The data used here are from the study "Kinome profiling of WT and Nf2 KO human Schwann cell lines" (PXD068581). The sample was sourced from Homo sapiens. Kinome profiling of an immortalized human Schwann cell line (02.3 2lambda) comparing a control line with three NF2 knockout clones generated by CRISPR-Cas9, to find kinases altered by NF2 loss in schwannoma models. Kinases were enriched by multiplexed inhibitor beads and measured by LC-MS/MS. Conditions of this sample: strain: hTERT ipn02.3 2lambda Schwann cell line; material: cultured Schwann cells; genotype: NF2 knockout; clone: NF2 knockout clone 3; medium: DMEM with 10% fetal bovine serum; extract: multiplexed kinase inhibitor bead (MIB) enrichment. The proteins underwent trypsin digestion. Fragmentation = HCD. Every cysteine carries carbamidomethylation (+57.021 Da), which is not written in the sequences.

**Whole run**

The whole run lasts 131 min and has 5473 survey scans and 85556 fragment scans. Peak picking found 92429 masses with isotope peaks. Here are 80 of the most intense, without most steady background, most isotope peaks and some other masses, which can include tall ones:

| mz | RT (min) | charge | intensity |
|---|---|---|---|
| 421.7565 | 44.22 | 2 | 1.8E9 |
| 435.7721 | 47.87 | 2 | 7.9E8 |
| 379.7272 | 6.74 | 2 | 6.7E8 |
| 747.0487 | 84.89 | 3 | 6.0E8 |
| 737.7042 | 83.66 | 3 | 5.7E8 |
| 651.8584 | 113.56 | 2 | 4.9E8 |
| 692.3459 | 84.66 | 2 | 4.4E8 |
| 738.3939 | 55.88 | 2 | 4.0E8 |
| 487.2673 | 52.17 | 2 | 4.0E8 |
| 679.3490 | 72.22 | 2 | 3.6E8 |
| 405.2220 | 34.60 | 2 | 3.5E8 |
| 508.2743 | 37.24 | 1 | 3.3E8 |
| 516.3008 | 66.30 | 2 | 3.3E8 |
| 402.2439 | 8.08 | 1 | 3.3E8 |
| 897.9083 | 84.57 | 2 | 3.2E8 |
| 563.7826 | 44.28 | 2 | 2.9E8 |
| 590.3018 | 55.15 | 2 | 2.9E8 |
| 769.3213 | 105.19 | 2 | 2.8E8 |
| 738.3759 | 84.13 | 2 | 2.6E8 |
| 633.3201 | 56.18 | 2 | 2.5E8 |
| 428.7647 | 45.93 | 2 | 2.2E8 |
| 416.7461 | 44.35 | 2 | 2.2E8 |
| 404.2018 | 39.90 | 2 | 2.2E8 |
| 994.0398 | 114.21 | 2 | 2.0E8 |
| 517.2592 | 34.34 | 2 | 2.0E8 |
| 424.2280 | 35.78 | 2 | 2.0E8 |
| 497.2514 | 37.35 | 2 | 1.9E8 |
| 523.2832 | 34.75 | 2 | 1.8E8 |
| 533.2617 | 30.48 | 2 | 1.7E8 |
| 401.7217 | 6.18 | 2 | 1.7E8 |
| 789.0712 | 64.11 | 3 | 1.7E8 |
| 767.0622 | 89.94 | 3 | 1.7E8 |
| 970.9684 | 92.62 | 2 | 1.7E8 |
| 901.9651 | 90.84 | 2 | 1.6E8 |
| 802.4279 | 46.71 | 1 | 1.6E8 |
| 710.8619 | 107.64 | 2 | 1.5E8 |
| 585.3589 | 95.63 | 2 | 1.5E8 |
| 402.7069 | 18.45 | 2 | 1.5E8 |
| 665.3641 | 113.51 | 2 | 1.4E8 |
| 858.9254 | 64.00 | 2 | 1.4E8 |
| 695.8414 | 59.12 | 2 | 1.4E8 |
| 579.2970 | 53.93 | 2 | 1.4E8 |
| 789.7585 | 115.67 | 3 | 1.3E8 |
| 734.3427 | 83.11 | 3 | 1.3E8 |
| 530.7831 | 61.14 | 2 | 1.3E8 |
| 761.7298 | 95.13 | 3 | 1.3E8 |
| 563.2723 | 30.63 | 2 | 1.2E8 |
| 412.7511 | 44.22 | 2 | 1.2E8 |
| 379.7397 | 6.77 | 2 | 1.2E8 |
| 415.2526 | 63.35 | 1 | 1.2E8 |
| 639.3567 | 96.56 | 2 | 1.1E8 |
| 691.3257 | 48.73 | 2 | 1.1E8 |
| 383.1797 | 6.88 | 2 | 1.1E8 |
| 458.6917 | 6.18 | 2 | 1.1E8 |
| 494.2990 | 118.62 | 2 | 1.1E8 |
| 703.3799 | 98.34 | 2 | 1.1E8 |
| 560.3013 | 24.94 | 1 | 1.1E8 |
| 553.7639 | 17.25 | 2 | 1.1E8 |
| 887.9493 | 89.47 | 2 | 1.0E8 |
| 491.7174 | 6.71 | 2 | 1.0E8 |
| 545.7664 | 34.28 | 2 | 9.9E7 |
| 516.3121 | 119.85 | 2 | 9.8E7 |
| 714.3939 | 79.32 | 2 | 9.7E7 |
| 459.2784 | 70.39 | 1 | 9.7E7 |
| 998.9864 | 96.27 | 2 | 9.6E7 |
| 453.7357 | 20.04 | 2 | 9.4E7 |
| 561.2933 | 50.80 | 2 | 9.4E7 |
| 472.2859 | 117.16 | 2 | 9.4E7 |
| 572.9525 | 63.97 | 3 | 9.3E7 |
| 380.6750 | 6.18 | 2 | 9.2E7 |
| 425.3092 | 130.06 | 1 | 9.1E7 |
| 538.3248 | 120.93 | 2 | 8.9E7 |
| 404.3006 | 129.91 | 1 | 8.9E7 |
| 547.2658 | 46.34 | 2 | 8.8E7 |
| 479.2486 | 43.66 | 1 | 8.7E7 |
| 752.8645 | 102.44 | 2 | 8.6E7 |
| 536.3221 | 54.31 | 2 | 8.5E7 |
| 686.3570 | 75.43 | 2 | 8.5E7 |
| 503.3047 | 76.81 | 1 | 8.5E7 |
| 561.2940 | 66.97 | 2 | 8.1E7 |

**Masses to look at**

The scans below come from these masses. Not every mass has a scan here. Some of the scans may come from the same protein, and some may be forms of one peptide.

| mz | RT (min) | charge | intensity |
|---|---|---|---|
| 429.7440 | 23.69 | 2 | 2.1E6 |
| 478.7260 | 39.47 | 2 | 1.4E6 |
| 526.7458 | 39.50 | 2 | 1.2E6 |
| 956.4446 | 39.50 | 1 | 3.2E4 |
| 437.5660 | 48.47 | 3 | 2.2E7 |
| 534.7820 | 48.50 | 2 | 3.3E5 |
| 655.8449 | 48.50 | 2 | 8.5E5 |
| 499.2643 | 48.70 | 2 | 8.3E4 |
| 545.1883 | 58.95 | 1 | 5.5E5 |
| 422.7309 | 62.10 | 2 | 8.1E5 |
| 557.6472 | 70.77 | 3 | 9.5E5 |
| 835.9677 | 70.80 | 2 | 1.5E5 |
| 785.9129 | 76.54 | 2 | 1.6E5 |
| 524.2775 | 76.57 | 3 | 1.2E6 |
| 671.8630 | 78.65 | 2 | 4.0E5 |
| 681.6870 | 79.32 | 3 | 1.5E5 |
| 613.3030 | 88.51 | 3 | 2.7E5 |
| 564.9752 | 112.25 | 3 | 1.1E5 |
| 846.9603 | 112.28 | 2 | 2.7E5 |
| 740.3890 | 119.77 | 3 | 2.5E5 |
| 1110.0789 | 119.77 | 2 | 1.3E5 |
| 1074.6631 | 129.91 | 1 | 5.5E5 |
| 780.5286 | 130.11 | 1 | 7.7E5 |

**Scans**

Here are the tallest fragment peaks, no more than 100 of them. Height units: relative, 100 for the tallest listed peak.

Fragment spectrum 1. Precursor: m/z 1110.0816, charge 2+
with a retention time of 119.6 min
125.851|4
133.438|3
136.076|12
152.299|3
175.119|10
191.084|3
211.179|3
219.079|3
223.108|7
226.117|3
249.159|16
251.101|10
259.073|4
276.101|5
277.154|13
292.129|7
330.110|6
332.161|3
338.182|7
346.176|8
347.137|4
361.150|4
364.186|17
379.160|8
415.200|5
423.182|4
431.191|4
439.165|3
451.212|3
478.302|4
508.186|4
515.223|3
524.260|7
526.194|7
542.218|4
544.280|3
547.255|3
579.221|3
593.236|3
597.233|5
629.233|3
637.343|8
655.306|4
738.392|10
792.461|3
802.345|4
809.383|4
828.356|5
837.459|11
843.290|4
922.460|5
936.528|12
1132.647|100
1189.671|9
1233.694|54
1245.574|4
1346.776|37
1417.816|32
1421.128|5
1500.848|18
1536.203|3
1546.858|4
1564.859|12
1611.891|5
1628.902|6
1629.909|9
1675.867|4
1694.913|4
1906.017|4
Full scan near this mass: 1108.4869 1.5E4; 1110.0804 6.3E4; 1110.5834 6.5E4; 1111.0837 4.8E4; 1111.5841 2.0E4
Best match: IYSYQM[+15.9949]ALTPVVVTLWYR
Confidence: 99%
Not ruled out: n/a
Annotated peaks:
175.119  y1
338.182  y2
524.260  y3
637.343  y4
738.392  y5
837.459  y6
936.528  y7
1132.647  y9
1233.694  y10
1346.776  y11
1417.816  y12
1564.859  y13
277.154  b2
364.186  b3
655.306  b5
802.345  b6
1500.848  y13-64
1628.902  y14-64
346.176  b3-18
809.383  b7-64
922.460  b8-64
249.159  a2
191.084  internal M[+15.9949]A-28
219.079  internal M[+15.9949]A
223.108  internal YS-28
251.101  internal YS
276.101  internal QM[+15.9949]
292.129  internal YQ
332.161  internal M[+15.9949]AL
347.137  internal QM[+15.9949]A
361.150  internal SYQ-18
379.160  internal SYQ
439.165  internal YQM[+15.9949]
526.194  internal SYQM[+15.9949]
136.076  imm(Y)
1629.909  y14-64 isotope

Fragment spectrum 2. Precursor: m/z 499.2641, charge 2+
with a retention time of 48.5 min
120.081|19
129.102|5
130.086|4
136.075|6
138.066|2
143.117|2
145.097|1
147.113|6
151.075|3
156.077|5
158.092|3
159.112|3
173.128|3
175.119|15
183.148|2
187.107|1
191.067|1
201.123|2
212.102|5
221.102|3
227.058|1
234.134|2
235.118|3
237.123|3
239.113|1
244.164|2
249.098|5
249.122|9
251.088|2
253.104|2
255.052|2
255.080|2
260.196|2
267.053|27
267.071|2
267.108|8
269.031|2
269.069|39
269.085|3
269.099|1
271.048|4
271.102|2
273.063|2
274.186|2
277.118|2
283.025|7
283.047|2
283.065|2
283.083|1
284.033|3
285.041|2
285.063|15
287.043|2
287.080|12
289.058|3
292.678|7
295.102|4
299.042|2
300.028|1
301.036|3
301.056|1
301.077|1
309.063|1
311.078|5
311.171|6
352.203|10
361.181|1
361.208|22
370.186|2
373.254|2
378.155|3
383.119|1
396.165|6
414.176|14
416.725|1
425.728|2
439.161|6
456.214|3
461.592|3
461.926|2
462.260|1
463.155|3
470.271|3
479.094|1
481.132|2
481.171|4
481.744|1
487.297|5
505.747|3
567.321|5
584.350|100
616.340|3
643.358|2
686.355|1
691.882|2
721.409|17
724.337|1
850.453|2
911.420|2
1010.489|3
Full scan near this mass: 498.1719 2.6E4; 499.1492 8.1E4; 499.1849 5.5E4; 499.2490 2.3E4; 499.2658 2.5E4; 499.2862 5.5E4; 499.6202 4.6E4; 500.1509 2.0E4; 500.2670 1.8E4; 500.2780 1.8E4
Best match: FEHPNVVR
Confidence: 99%
Not ruled out: n/a
Annotated peaks:
175.119  y1
274.186  y2
373.254  y3
487.297  y4
584.350  y5
292.678  y5^2
721.409  y6
361.208  y6^2
850.453  y7
425.728  y7^2
277.118  b2
414.176  b3
724.337  b6
158.092  y1-17
470.271  y4-17
567.321  y5-17
416.725  y7-18^2
396.165  b3-18
249.122  a2
212.102  internal PN
235.118  internal HP
239.113  internal EH-28
249.098  internal EH-18
267.108  internal EH
311.171  internal PNV
120.081  imm(F)

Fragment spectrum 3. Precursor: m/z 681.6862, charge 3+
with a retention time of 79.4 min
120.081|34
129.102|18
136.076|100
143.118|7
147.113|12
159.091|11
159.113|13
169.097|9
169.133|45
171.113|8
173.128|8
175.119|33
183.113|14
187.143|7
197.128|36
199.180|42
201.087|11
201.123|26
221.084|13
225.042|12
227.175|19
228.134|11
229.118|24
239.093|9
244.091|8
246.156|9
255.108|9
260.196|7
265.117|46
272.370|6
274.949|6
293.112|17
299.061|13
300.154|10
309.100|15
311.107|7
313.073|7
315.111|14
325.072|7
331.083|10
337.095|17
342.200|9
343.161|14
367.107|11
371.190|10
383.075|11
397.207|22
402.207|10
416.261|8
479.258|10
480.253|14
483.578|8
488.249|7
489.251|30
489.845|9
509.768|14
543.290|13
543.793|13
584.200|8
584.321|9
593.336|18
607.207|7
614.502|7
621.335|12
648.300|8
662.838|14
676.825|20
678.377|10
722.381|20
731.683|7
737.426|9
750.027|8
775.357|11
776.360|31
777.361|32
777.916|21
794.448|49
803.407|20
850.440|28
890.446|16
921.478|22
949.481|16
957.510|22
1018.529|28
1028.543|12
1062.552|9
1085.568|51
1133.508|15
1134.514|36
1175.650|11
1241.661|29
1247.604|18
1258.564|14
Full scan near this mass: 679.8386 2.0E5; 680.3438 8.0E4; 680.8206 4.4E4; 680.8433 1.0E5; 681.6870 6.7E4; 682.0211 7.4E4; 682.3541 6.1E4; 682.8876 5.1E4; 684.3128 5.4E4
Best match: YEPVAEIGVGAYGTVYKAR
Confidence: 99%
Not ruled out: n/a
Annotated peaks:
175.119  y1
246.156  y2
737.426  y6
794.448  y7
957.510  y8
479.258  y8^2
1028.543  y9
1085.568  y10
543.290  y10^2
1241.661  y12
621.335  y12^2
777.916  y15^2
584.321  y17^3
293.112  b2
890.446  b17-18^2
265.117  a2
228.134  internal VGA
300.154  internal VAE
371.190  internal AEIG
397.207  internal EPVA
136.076  imm(Y)
543.793  y10^2 isotope

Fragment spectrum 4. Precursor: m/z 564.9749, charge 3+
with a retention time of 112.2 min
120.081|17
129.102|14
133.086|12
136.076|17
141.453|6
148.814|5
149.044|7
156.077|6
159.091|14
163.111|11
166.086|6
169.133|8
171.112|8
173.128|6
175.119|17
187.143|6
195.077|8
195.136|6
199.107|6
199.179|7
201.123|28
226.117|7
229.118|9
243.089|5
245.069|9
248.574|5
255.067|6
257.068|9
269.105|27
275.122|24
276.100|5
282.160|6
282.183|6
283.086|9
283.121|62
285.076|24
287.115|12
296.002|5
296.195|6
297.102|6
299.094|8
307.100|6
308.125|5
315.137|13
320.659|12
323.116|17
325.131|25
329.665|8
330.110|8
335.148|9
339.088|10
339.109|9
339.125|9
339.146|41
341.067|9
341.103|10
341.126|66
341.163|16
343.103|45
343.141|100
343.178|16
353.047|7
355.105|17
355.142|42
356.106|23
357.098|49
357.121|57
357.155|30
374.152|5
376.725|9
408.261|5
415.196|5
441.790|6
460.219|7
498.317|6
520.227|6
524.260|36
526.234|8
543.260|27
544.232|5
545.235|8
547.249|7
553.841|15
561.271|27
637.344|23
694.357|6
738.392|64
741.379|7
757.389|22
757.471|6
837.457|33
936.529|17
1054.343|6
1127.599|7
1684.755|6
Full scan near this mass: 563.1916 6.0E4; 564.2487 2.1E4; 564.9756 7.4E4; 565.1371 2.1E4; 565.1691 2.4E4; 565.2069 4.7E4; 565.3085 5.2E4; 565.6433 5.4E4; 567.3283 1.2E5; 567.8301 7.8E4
Against scan 1, the neutral mass is about 526.25 Da lighter. Shared peaks include that scan's y1, y3, y4, y5, y6 and y7. Shifted by that mass: scan 1's b6 to 276.100 (b2 here).
Best match: QM[+15.9949]ALTPVVVTLWYR
Confidence: 99%
Not ruled out: n/a
Annotated peaks:
175.119  y1
524.260  y3
637.344  y4
738.392  y5
837.457  y6
936.529  y7
276.100  b2
460.219  b4
561.271  b5
757.389  b7
330.110  b3-17
543.260  b5-18
296.195  internal PVV
136.076  imm(Y)
159.091  imm(W)

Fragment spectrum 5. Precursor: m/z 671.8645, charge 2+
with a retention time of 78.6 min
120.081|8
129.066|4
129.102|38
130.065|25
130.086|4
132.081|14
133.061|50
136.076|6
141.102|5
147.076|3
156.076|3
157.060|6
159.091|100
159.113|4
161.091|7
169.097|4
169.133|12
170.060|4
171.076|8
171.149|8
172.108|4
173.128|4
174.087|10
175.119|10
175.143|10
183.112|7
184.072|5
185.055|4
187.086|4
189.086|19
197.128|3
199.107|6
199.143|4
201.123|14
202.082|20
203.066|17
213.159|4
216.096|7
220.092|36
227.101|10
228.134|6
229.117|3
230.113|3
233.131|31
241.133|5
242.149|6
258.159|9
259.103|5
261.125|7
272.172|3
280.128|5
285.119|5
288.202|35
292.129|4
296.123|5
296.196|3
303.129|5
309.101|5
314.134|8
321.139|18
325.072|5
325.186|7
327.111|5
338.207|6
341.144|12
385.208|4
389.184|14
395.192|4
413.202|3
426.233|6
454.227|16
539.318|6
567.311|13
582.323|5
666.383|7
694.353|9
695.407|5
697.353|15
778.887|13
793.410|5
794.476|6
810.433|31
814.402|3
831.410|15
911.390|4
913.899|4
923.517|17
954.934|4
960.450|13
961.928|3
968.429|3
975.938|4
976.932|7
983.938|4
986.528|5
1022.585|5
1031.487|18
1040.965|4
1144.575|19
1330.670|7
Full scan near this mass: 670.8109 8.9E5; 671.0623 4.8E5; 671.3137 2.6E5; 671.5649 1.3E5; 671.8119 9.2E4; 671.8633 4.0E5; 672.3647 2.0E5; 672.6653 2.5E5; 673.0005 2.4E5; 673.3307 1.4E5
Best match: DLKPENILVTSGG
Confidence: 99%
Not ruled out: n/a
Annotated peaks:
133.061  y2
220.092  y3
321.139  y4
229.117  b2
697.353  b6
810.433  b7
923.517  b8
1022.585  b9
202.082  y3-18
303.129  y4-18
793.410  b7-17
201.123  a2
341.144  internal PEN
454.227  internal PENI
567.311  internal PENIL
666.383  internal PENILV

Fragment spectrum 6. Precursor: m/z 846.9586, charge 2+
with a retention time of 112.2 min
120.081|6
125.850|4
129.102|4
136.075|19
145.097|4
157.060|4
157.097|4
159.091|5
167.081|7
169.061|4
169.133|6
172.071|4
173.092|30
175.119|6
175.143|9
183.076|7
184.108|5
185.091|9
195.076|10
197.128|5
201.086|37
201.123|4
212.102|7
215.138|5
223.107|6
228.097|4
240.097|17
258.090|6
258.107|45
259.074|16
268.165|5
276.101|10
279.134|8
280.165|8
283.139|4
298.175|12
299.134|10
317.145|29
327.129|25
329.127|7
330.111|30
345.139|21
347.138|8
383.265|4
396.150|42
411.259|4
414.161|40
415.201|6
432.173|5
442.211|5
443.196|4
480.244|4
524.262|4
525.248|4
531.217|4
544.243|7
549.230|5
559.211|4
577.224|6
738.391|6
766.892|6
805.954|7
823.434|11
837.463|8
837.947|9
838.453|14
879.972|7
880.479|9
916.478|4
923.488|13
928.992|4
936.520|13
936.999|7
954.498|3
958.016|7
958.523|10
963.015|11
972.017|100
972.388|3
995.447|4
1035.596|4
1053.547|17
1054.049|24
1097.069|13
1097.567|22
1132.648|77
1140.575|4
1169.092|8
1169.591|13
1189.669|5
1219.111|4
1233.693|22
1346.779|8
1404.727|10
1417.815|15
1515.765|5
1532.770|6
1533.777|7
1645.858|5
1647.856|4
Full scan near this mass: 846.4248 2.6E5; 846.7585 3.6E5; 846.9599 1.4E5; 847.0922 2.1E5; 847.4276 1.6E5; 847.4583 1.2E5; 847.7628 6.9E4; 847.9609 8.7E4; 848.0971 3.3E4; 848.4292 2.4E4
The same neutral mass as scan 4, at another charge and at about the same time. The peaks in common include that scan's b2, y1, y3, y5, y6 and y7.
Best match: QM[+15.9949]ALTPVVVTLWYR
Confidence: 99%
Not ruled out: n/a
Annotated peaks:
175.119  y1
524.262  y3
738.391  y5
837.463  y6
936.520  y7
1035.596  y8
1132.648  y9
1233.693  y10
1346.779  y11
1417.815  y12
276.101  b2
347.138  b3
212.102  b2-64
258.090  b2-18
259.074  b2-17
283.139  b3-64
329.127  b3-18
330.111  b3-17
442.211  b4-18
443.196  b4-17
544.243  b5-17
837.947  precursor-18^2
838.453  precursor-17^2
280.165  internal TPV-18
298.175  internal TPV
411.259  internal LTPV
136.075  imm(Y)
159.091  imm(W)

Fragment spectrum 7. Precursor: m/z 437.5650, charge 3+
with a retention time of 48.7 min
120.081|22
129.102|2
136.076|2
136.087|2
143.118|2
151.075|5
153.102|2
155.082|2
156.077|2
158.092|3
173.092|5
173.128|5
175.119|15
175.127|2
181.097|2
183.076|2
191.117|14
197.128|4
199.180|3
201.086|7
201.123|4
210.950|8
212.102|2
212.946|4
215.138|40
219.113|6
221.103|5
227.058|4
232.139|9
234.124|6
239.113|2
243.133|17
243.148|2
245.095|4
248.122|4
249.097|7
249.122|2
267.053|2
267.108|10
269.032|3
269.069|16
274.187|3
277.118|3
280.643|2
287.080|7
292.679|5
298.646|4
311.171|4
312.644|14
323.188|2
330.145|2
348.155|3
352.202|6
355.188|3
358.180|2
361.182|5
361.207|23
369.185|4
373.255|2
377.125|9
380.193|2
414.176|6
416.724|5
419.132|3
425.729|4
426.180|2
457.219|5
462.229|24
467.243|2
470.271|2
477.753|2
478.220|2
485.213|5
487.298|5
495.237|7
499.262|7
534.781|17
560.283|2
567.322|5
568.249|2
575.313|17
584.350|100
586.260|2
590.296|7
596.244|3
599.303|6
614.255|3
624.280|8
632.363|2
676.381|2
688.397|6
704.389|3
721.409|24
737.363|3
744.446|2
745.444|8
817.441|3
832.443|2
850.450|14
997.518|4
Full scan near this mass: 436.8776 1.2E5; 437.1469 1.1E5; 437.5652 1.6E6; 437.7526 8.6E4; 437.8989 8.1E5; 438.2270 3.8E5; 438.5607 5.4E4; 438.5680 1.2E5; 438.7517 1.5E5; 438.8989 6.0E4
Relative to scan 2, the neutral mass is about 313.16 Da heavier. Shared peaks include that scan's y3, y4, y5, y5^2, y6, y6^2, y7 and y7^2.
Best match: LEAFEHPNVVR
Confidence: 99%
Not ruled out: n/a
Annotated peaks:
175.119  y1
274.187  y2
373.255  y3
487.298  y4
584.350  y5
292.679  y5^2
721.409  y6
361.207  y6^2
850.450  y7
425.729  y7^2
997.518  y8
499.262  y8^2
534.781  y9^2
599.303  y10^2
243.133  b2
158.092  y1-17
470.271  y4-17
567.322  y5-17
704.389  y6-17
832.443  y7-18
416.724  y7-18^2
590.296  y10-18^2
215.138  a2
173.092  internal EA-28
183.076  internal EA-18
191.117  internal AF-28
201.086  internal EA
212.102  internal PN
219.113  internal AF
239.113  internal EH-28
249.097  internal EH-18
249.122  internal FE-28
267.108  internal EH
277.118  internal FE
311.171  internal PNV
330.145  internal EAF-18
348.155  internal EAF
414.176  internal FEH
485.213  internal AFEH
120.081  imm(F)

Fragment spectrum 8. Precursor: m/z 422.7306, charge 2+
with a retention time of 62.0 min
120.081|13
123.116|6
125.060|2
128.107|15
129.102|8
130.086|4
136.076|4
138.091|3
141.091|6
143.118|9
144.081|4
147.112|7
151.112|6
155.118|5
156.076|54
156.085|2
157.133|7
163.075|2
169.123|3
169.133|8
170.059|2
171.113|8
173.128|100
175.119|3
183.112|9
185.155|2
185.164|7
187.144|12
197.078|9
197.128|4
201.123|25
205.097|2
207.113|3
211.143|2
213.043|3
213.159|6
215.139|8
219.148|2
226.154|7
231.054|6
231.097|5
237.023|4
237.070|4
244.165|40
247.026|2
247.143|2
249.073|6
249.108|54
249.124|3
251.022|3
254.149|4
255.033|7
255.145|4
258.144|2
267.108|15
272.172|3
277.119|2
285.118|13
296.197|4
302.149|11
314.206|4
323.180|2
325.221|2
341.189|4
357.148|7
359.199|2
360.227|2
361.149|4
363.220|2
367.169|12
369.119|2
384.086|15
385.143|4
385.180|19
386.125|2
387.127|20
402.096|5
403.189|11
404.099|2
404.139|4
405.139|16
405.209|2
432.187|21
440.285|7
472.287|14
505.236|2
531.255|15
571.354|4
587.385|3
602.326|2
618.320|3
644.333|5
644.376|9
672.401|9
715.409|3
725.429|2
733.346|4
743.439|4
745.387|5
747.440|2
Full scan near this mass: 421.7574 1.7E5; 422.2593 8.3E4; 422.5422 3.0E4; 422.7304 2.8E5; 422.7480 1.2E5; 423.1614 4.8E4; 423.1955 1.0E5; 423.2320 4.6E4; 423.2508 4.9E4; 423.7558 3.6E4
Best match: VTLVFEH
Confidence: 99%
Not ruled out: n/a
Annotated peaks:
156.076  y1
285.118  y2
432.187  y3
531.255  y4
644.333  y5
745.387  y6
201.123  b2
314.206  b3
267.108  y2-18
183.112  b2-18
296.197  b3-18
173.128  a2
360.227  internal LVF
120.081  imm(F)

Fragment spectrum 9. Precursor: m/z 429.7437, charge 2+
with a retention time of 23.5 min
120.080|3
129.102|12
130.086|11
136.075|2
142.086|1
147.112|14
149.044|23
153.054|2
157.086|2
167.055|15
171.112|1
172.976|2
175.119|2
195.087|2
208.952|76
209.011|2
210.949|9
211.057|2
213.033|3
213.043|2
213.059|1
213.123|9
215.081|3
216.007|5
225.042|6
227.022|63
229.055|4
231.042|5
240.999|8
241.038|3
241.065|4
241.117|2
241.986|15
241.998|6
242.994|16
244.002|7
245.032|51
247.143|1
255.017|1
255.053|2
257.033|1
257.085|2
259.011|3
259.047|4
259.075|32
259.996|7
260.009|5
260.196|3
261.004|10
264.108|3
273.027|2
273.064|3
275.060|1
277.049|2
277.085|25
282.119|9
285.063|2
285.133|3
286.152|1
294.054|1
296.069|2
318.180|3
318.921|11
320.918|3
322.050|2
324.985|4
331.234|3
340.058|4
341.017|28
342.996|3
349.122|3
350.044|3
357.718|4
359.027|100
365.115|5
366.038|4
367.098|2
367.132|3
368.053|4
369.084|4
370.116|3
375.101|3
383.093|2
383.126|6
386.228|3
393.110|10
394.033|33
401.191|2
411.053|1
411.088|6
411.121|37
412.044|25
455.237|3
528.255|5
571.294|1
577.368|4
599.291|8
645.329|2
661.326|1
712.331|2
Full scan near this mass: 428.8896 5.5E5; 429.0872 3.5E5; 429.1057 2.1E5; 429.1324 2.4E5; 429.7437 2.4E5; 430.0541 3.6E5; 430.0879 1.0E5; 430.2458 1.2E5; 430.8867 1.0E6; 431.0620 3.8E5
Best match: SGHFVALK
Confidence: 75%
Not ruled out: n/a
Annotated peaks:
147.112  y1
260.196  y2
331.234  y3
577.368  y5
357.718  y6^2
386.228  y7^2
282.119  b3
528.255  b5
599.291  b6
129.102  y1-18
130.086  y1-17
264.108  b3-18
571.294  a6
120.080  imm(F)

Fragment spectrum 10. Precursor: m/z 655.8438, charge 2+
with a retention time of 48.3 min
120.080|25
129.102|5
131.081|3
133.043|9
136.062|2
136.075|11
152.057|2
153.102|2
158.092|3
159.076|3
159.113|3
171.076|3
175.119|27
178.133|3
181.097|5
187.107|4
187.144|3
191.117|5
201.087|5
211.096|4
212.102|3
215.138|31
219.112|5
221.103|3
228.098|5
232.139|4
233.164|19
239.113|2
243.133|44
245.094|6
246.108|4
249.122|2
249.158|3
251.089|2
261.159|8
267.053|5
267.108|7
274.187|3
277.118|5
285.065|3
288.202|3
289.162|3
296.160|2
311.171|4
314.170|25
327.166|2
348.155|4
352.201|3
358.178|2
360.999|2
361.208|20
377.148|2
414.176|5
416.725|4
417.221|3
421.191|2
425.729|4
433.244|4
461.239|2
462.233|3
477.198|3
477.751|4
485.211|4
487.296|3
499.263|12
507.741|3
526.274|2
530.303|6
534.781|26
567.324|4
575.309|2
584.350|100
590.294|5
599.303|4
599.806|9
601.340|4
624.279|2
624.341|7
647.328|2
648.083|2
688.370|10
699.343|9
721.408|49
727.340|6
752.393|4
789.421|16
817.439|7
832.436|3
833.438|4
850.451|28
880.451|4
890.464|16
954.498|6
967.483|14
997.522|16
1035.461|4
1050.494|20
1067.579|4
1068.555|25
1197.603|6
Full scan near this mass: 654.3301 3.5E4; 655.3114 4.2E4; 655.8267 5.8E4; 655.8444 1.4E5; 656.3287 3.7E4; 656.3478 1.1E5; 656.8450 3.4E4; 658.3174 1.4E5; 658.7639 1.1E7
The same neutral mass as scan 7, at another charge and at about the same time. The peaks in common include scan 7's y6, y6^2, y7, y7^2, y8, y8^2, y9^2 and y10^2.
Best match: LEAFEHPNVVR
Confidence: 99%
Not ruled out: n/a
Annotated peaks:
175.119  y1
274.187  y2
487.296  y4
584.350  y5
721.408  y6
361.208  y6^2
850.451  y7
425.729  y7^2
997.522  y8
499.263  y8^2
1068.555  y9
534.781  y9^2
1197.603  y10
599.303  y10^2
243.133  b2
314.170  b3
461.239  b4
727.340  b6
158.092  y1-17
567.324  y5-17
832.436  y7-18
416.725  y7-18^2
296.160  b3-18
215.138  a2
433.244  a4
699.343  a6
647.328  precursor-17^2
191.117  internal AF-28
201.087  internal EA
212.102  internal PN
219.112  internal AF
239.113  internal EH-28
249.122  internal FE-28
267.108  internal EH
277.118  internal FE
311.171  internal PNV
348.155  internal EAF
414.176  internal FEH
477.198  internal EAFE
485.211  internal AFEH
120.080  imm(F)
Probably mixed in: FICTTSAIQNR/2 at m/z 655.83, with b2 261.159, y2 289.162, y3 417.221, b3 421.191, y4 530.303, y5 601.340, y6 688.370, y7 789.421, y8 890.464, y9 1050.494

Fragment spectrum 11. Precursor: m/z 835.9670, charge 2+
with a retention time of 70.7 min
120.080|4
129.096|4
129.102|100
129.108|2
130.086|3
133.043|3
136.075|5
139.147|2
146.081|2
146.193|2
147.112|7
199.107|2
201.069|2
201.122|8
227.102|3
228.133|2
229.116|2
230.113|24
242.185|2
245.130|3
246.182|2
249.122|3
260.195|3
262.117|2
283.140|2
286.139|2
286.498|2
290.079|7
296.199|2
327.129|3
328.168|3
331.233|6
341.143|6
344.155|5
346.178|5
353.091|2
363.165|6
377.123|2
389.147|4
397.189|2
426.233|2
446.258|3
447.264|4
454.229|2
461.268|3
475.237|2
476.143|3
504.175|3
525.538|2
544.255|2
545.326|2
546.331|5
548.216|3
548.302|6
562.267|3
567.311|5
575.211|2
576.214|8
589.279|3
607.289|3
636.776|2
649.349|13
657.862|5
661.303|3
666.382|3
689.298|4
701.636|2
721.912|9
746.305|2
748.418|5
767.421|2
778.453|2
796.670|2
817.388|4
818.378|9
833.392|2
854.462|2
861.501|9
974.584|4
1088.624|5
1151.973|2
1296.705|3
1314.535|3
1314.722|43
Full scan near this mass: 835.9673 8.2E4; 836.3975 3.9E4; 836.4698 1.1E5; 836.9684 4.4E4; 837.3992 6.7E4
Relative to scan 5, the neutral mass is about 328.20 Da heavier. The peaks in common include that scan's b2. Shifted by that mass: that scan's y2 to 461.268 (y5 here), y3 to 548.302 (y6 here), y4 to 649.349 (y7 here).
Best match: DLKPENILVTSGGTVK
Confidence: 99%
Not ruled out: n/a
Annotated peaks:
147.112  y1
246.182  y2
461.268  y5
548.302  y6
649.349  y7
748.418  y8
861.501  y9
974.584  y10
1088.624  y11
1314.722  y13
657.862  y13^2
721.912  y14^2
778.453  y15^2
229.116  b2
129.102  y1-18
130.086  y1-17
1296.705  y13-18
201.122  a2
341.143  internal PEN
454.229  internal PENI
567.311  internal PENIL
666.382  internal PENILV

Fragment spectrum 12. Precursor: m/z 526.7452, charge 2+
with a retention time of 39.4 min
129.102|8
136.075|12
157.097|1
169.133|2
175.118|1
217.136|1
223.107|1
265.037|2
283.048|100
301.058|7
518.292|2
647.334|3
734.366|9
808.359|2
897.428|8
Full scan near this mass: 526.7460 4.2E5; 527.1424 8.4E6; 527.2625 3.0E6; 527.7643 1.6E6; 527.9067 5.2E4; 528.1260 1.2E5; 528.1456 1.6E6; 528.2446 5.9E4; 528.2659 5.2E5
Best match: LMDVCATSR
Confidence: 90%
Not ruled out: n/a
Annotated peaks:
175.118  y1
808.359  y7
217.136  a2

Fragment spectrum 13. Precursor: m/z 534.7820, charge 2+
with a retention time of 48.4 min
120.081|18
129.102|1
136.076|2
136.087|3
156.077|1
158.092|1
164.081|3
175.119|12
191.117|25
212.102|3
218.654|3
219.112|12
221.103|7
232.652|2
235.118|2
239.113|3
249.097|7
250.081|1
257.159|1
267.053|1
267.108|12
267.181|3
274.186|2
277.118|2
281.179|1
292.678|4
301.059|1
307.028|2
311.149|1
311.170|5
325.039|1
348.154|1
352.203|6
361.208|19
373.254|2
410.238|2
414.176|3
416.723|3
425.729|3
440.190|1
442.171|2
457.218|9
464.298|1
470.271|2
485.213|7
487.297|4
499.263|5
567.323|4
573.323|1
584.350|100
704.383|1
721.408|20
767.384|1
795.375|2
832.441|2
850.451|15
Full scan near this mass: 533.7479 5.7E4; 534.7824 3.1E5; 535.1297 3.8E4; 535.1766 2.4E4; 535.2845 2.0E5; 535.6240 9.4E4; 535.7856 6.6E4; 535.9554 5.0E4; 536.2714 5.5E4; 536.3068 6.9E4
Against scan 2, the neutral mass is about 71.04 Da heavier. The peaks in common include scan 2's y3, y4, y5, y5^2, y6, y6^2, y7 and y7^2. Shifted by that mass: scan 2's b2 to 348.154 (b3 here), b3 to 485.213 (b4 here), b6 to 795.375 (b7 here).
Best match: AFEHPNVVR
Confidence: 99%
Not ruled out: n/a
Annotated peaks:
175.119  y1
274.186  y2
373.254  y3
487.297  y4
584.350  y5
292.678  y5^2
721.408  y6
361.208  y6^2
850.451  y7
425.729  y7^2
499.263  y8^2
219.112  b2
348.154  b3
485.213  b4
795.375  b7
158.092  y1-17
257.159  y2-17
470.271  y4-17
567.323  y5-17
704.383  y6-17
832.441  y7-18
416.723  y7-18^2
191.117  a2
457.218  a4
767.384  a7
212.102  internal PN
235.118  internal HP
239.113  internal EH-28
249.097  internal EH-18
267.108  internal EH
277.118  internal FE
311.170  internal PNV
410.238  internal PNVV
414.176  internal FEH
120.081  imm(F)

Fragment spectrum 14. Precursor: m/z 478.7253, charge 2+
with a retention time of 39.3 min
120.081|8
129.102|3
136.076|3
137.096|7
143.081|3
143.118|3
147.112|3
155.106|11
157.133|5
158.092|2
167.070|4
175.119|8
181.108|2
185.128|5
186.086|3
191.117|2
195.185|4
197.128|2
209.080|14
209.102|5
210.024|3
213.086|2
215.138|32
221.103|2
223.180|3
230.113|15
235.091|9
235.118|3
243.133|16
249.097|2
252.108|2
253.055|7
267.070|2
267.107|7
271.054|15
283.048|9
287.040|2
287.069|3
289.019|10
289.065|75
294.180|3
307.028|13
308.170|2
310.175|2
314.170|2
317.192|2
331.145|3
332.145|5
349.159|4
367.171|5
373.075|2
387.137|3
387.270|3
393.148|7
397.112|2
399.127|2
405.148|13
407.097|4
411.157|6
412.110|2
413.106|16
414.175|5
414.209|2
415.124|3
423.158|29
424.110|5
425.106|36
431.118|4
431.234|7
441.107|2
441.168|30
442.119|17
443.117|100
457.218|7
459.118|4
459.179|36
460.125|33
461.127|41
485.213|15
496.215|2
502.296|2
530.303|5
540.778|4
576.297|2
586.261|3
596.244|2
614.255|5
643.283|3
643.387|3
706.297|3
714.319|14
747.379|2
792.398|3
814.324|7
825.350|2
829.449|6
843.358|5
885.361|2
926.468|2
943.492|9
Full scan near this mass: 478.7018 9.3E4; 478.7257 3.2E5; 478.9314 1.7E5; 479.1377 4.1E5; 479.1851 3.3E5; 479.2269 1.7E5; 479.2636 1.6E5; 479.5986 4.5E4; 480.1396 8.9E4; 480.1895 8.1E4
Compared with scan 10, the neutral mass is about 354.24 Da lighter. Recurring here: scan 10's b2 and b3. Shifted by that mass: that scan's y5 to 230.113 (y2 here), y6 to 367.171 (y3 here), y7 to 496.215 (y4 here), y8 to 643.283 (y5 here), y9 to 714.319 (y6 here).
Best match: LEAFEHPN
Confidence: 90%
Not ruled out: n/a
Annotated peaks:
230.113  y2
367.171  y3
496.215  y4
643.283  y5
714.319  y6
843.358  y7
243.133  b2
314.170  b3
213.086  y2-17
349.159  y3-18
825.350  y7-18
215.138  a2
120.081  imm(F)

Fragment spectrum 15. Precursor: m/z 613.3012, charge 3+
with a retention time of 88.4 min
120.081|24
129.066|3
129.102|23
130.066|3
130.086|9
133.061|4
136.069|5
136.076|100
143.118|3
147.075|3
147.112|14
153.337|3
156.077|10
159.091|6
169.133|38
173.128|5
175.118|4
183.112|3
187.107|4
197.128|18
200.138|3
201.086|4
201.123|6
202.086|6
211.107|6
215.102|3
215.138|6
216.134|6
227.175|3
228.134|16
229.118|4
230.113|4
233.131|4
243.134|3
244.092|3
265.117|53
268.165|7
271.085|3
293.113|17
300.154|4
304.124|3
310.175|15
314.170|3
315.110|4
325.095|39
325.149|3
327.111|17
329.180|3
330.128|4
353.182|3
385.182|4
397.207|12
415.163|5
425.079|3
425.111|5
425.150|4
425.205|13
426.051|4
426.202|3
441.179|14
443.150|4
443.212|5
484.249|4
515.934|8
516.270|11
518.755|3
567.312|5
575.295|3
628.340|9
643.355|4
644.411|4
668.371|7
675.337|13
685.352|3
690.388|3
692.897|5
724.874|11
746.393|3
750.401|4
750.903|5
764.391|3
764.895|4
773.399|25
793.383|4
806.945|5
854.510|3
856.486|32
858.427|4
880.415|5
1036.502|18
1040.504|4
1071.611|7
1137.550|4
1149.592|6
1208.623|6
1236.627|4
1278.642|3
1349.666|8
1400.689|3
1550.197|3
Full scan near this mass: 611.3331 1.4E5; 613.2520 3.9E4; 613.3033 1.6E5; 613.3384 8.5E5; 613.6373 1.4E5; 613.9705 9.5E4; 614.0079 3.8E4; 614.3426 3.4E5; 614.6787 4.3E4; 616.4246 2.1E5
Best match: not identified

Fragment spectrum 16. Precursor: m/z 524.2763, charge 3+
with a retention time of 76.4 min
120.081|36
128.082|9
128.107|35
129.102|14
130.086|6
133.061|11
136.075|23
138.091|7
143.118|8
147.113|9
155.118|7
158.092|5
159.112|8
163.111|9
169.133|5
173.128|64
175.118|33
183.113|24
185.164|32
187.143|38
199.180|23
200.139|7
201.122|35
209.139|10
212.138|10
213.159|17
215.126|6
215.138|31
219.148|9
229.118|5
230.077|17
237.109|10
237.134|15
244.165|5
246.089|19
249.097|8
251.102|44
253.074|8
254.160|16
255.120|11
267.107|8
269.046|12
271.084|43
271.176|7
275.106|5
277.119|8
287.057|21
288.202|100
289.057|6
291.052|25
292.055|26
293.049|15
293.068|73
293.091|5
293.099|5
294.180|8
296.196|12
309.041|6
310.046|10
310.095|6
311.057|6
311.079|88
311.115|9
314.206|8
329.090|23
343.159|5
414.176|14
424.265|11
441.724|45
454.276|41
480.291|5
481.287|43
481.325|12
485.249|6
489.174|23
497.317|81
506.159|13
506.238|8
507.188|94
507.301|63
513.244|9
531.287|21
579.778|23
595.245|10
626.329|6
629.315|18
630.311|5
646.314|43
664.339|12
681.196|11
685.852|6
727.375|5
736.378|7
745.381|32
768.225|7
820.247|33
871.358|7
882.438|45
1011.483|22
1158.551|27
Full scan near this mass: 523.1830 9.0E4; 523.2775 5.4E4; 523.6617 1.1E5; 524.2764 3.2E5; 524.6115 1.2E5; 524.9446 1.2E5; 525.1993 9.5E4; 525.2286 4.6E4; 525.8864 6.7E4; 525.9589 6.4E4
Against scan 8, this peptide measures about 726.36 Da heavier. The peaks in common include scan 8's b2 and b3. Shifted by that mass: scan 8's y1 to 882.438 (y7 here), y2 to 1011.483 (y8 here), y3 to 1158.551 (y9 here).
Best match: VTLVFEHVDQDLR
Confidence: 99%
Not ruled out: n/a
Annotated peaks:
175.118  y1
288.202  y2
531.287  y4
646.314  y5
745.381  y6
882.438  y7
441.724  y7^2
1011.483  y8
1158.551  y9
579.778  y9^2
629.315  y10^2
685.852  y11^2
736.378  y12^2
201.122  b2
314.206  b3
158.092  y1-17
271.176  y2-17
727.375  y6-18
183.113  b2-18
296.196  b3-18
173.128  a2
343.159  internal VDQ
414.176  internal FEH
513.244  internal VFEH
120.081  imm(F)

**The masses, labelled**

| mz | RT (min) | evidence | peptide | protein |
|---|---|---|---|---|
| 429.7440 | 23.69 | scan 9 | SGHFVALK (uncertain) | CDK4, if the peptide is right |
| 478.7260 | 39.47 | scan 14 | LEAFEHPN | CDK4 |
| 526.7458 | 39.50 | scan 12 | LMDVCATSR | CDK4 |
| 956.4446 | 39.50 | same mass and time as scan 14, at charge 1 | LEAFEHPN | CDK4 |
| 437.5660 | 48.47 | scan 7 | LEAFEHPNVVR | CDK4 |
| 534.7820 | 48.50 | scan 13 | AFEHPNVVR | CDK4 |
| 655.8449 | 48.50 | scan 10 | LEAFEHPNVVR | CDK4 |
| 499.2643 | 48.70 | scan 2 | FEHPNVVR | CDK4 (or a close relative) |
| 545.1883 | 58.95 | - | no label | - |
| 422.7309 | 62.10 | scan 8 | VTLVFEH | CDK4 |
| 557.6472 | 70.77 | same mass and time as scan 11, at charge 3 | DLKPENILVTSGGTVK | CDK4 |
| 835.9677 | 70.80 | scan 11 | DLKPENILVTSGGTVK | CDK4 |
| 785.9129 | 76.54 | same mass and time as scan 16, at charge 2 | VTLVFEHVDQDLR | CDK4 |
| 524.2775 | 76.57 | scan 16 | VTLVFEHVDQDLR | CDK4 |
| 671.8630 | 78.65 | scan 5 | DLKPENILVTSGG | CDK4 |
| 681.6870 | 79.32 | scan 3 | YEPVAEIGVGAYGTVYKAR | CDK4 |
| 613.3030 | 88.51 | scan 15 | no label | - |
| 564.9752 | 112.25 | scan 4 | QM[+15.9949]ALTPVVVTLWYR | CDK4 |
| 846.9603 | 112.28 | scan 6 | QM[+15.9949]ALTPVVVTLWYR | CDK4 |
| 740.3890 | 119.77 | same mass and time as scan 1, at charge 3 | IYSYQM[+15.9949]ALTPVVVTLWYR | CDK4 |
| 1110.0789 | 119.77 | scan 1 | IYSYQM[+15.9949]ALTPVVVTLWYR | CDK4 |
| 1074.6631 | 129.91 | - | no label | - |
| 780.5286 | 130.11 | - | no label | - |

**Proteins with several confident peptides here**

- Scans 1, 2, 3, 4, 5, 6, 7, 8, 10, 11, 12, 13, 14 and 16: 12 peptides of Cyclin-dependent kinase 4 (CDK4, P11802). These scans cover residues 6-24, 63-82, 89-101, 140-155 and 164-181 of its 303 residues. 1 of the peptides could also come from a close relative. Scan 9 may belong here too.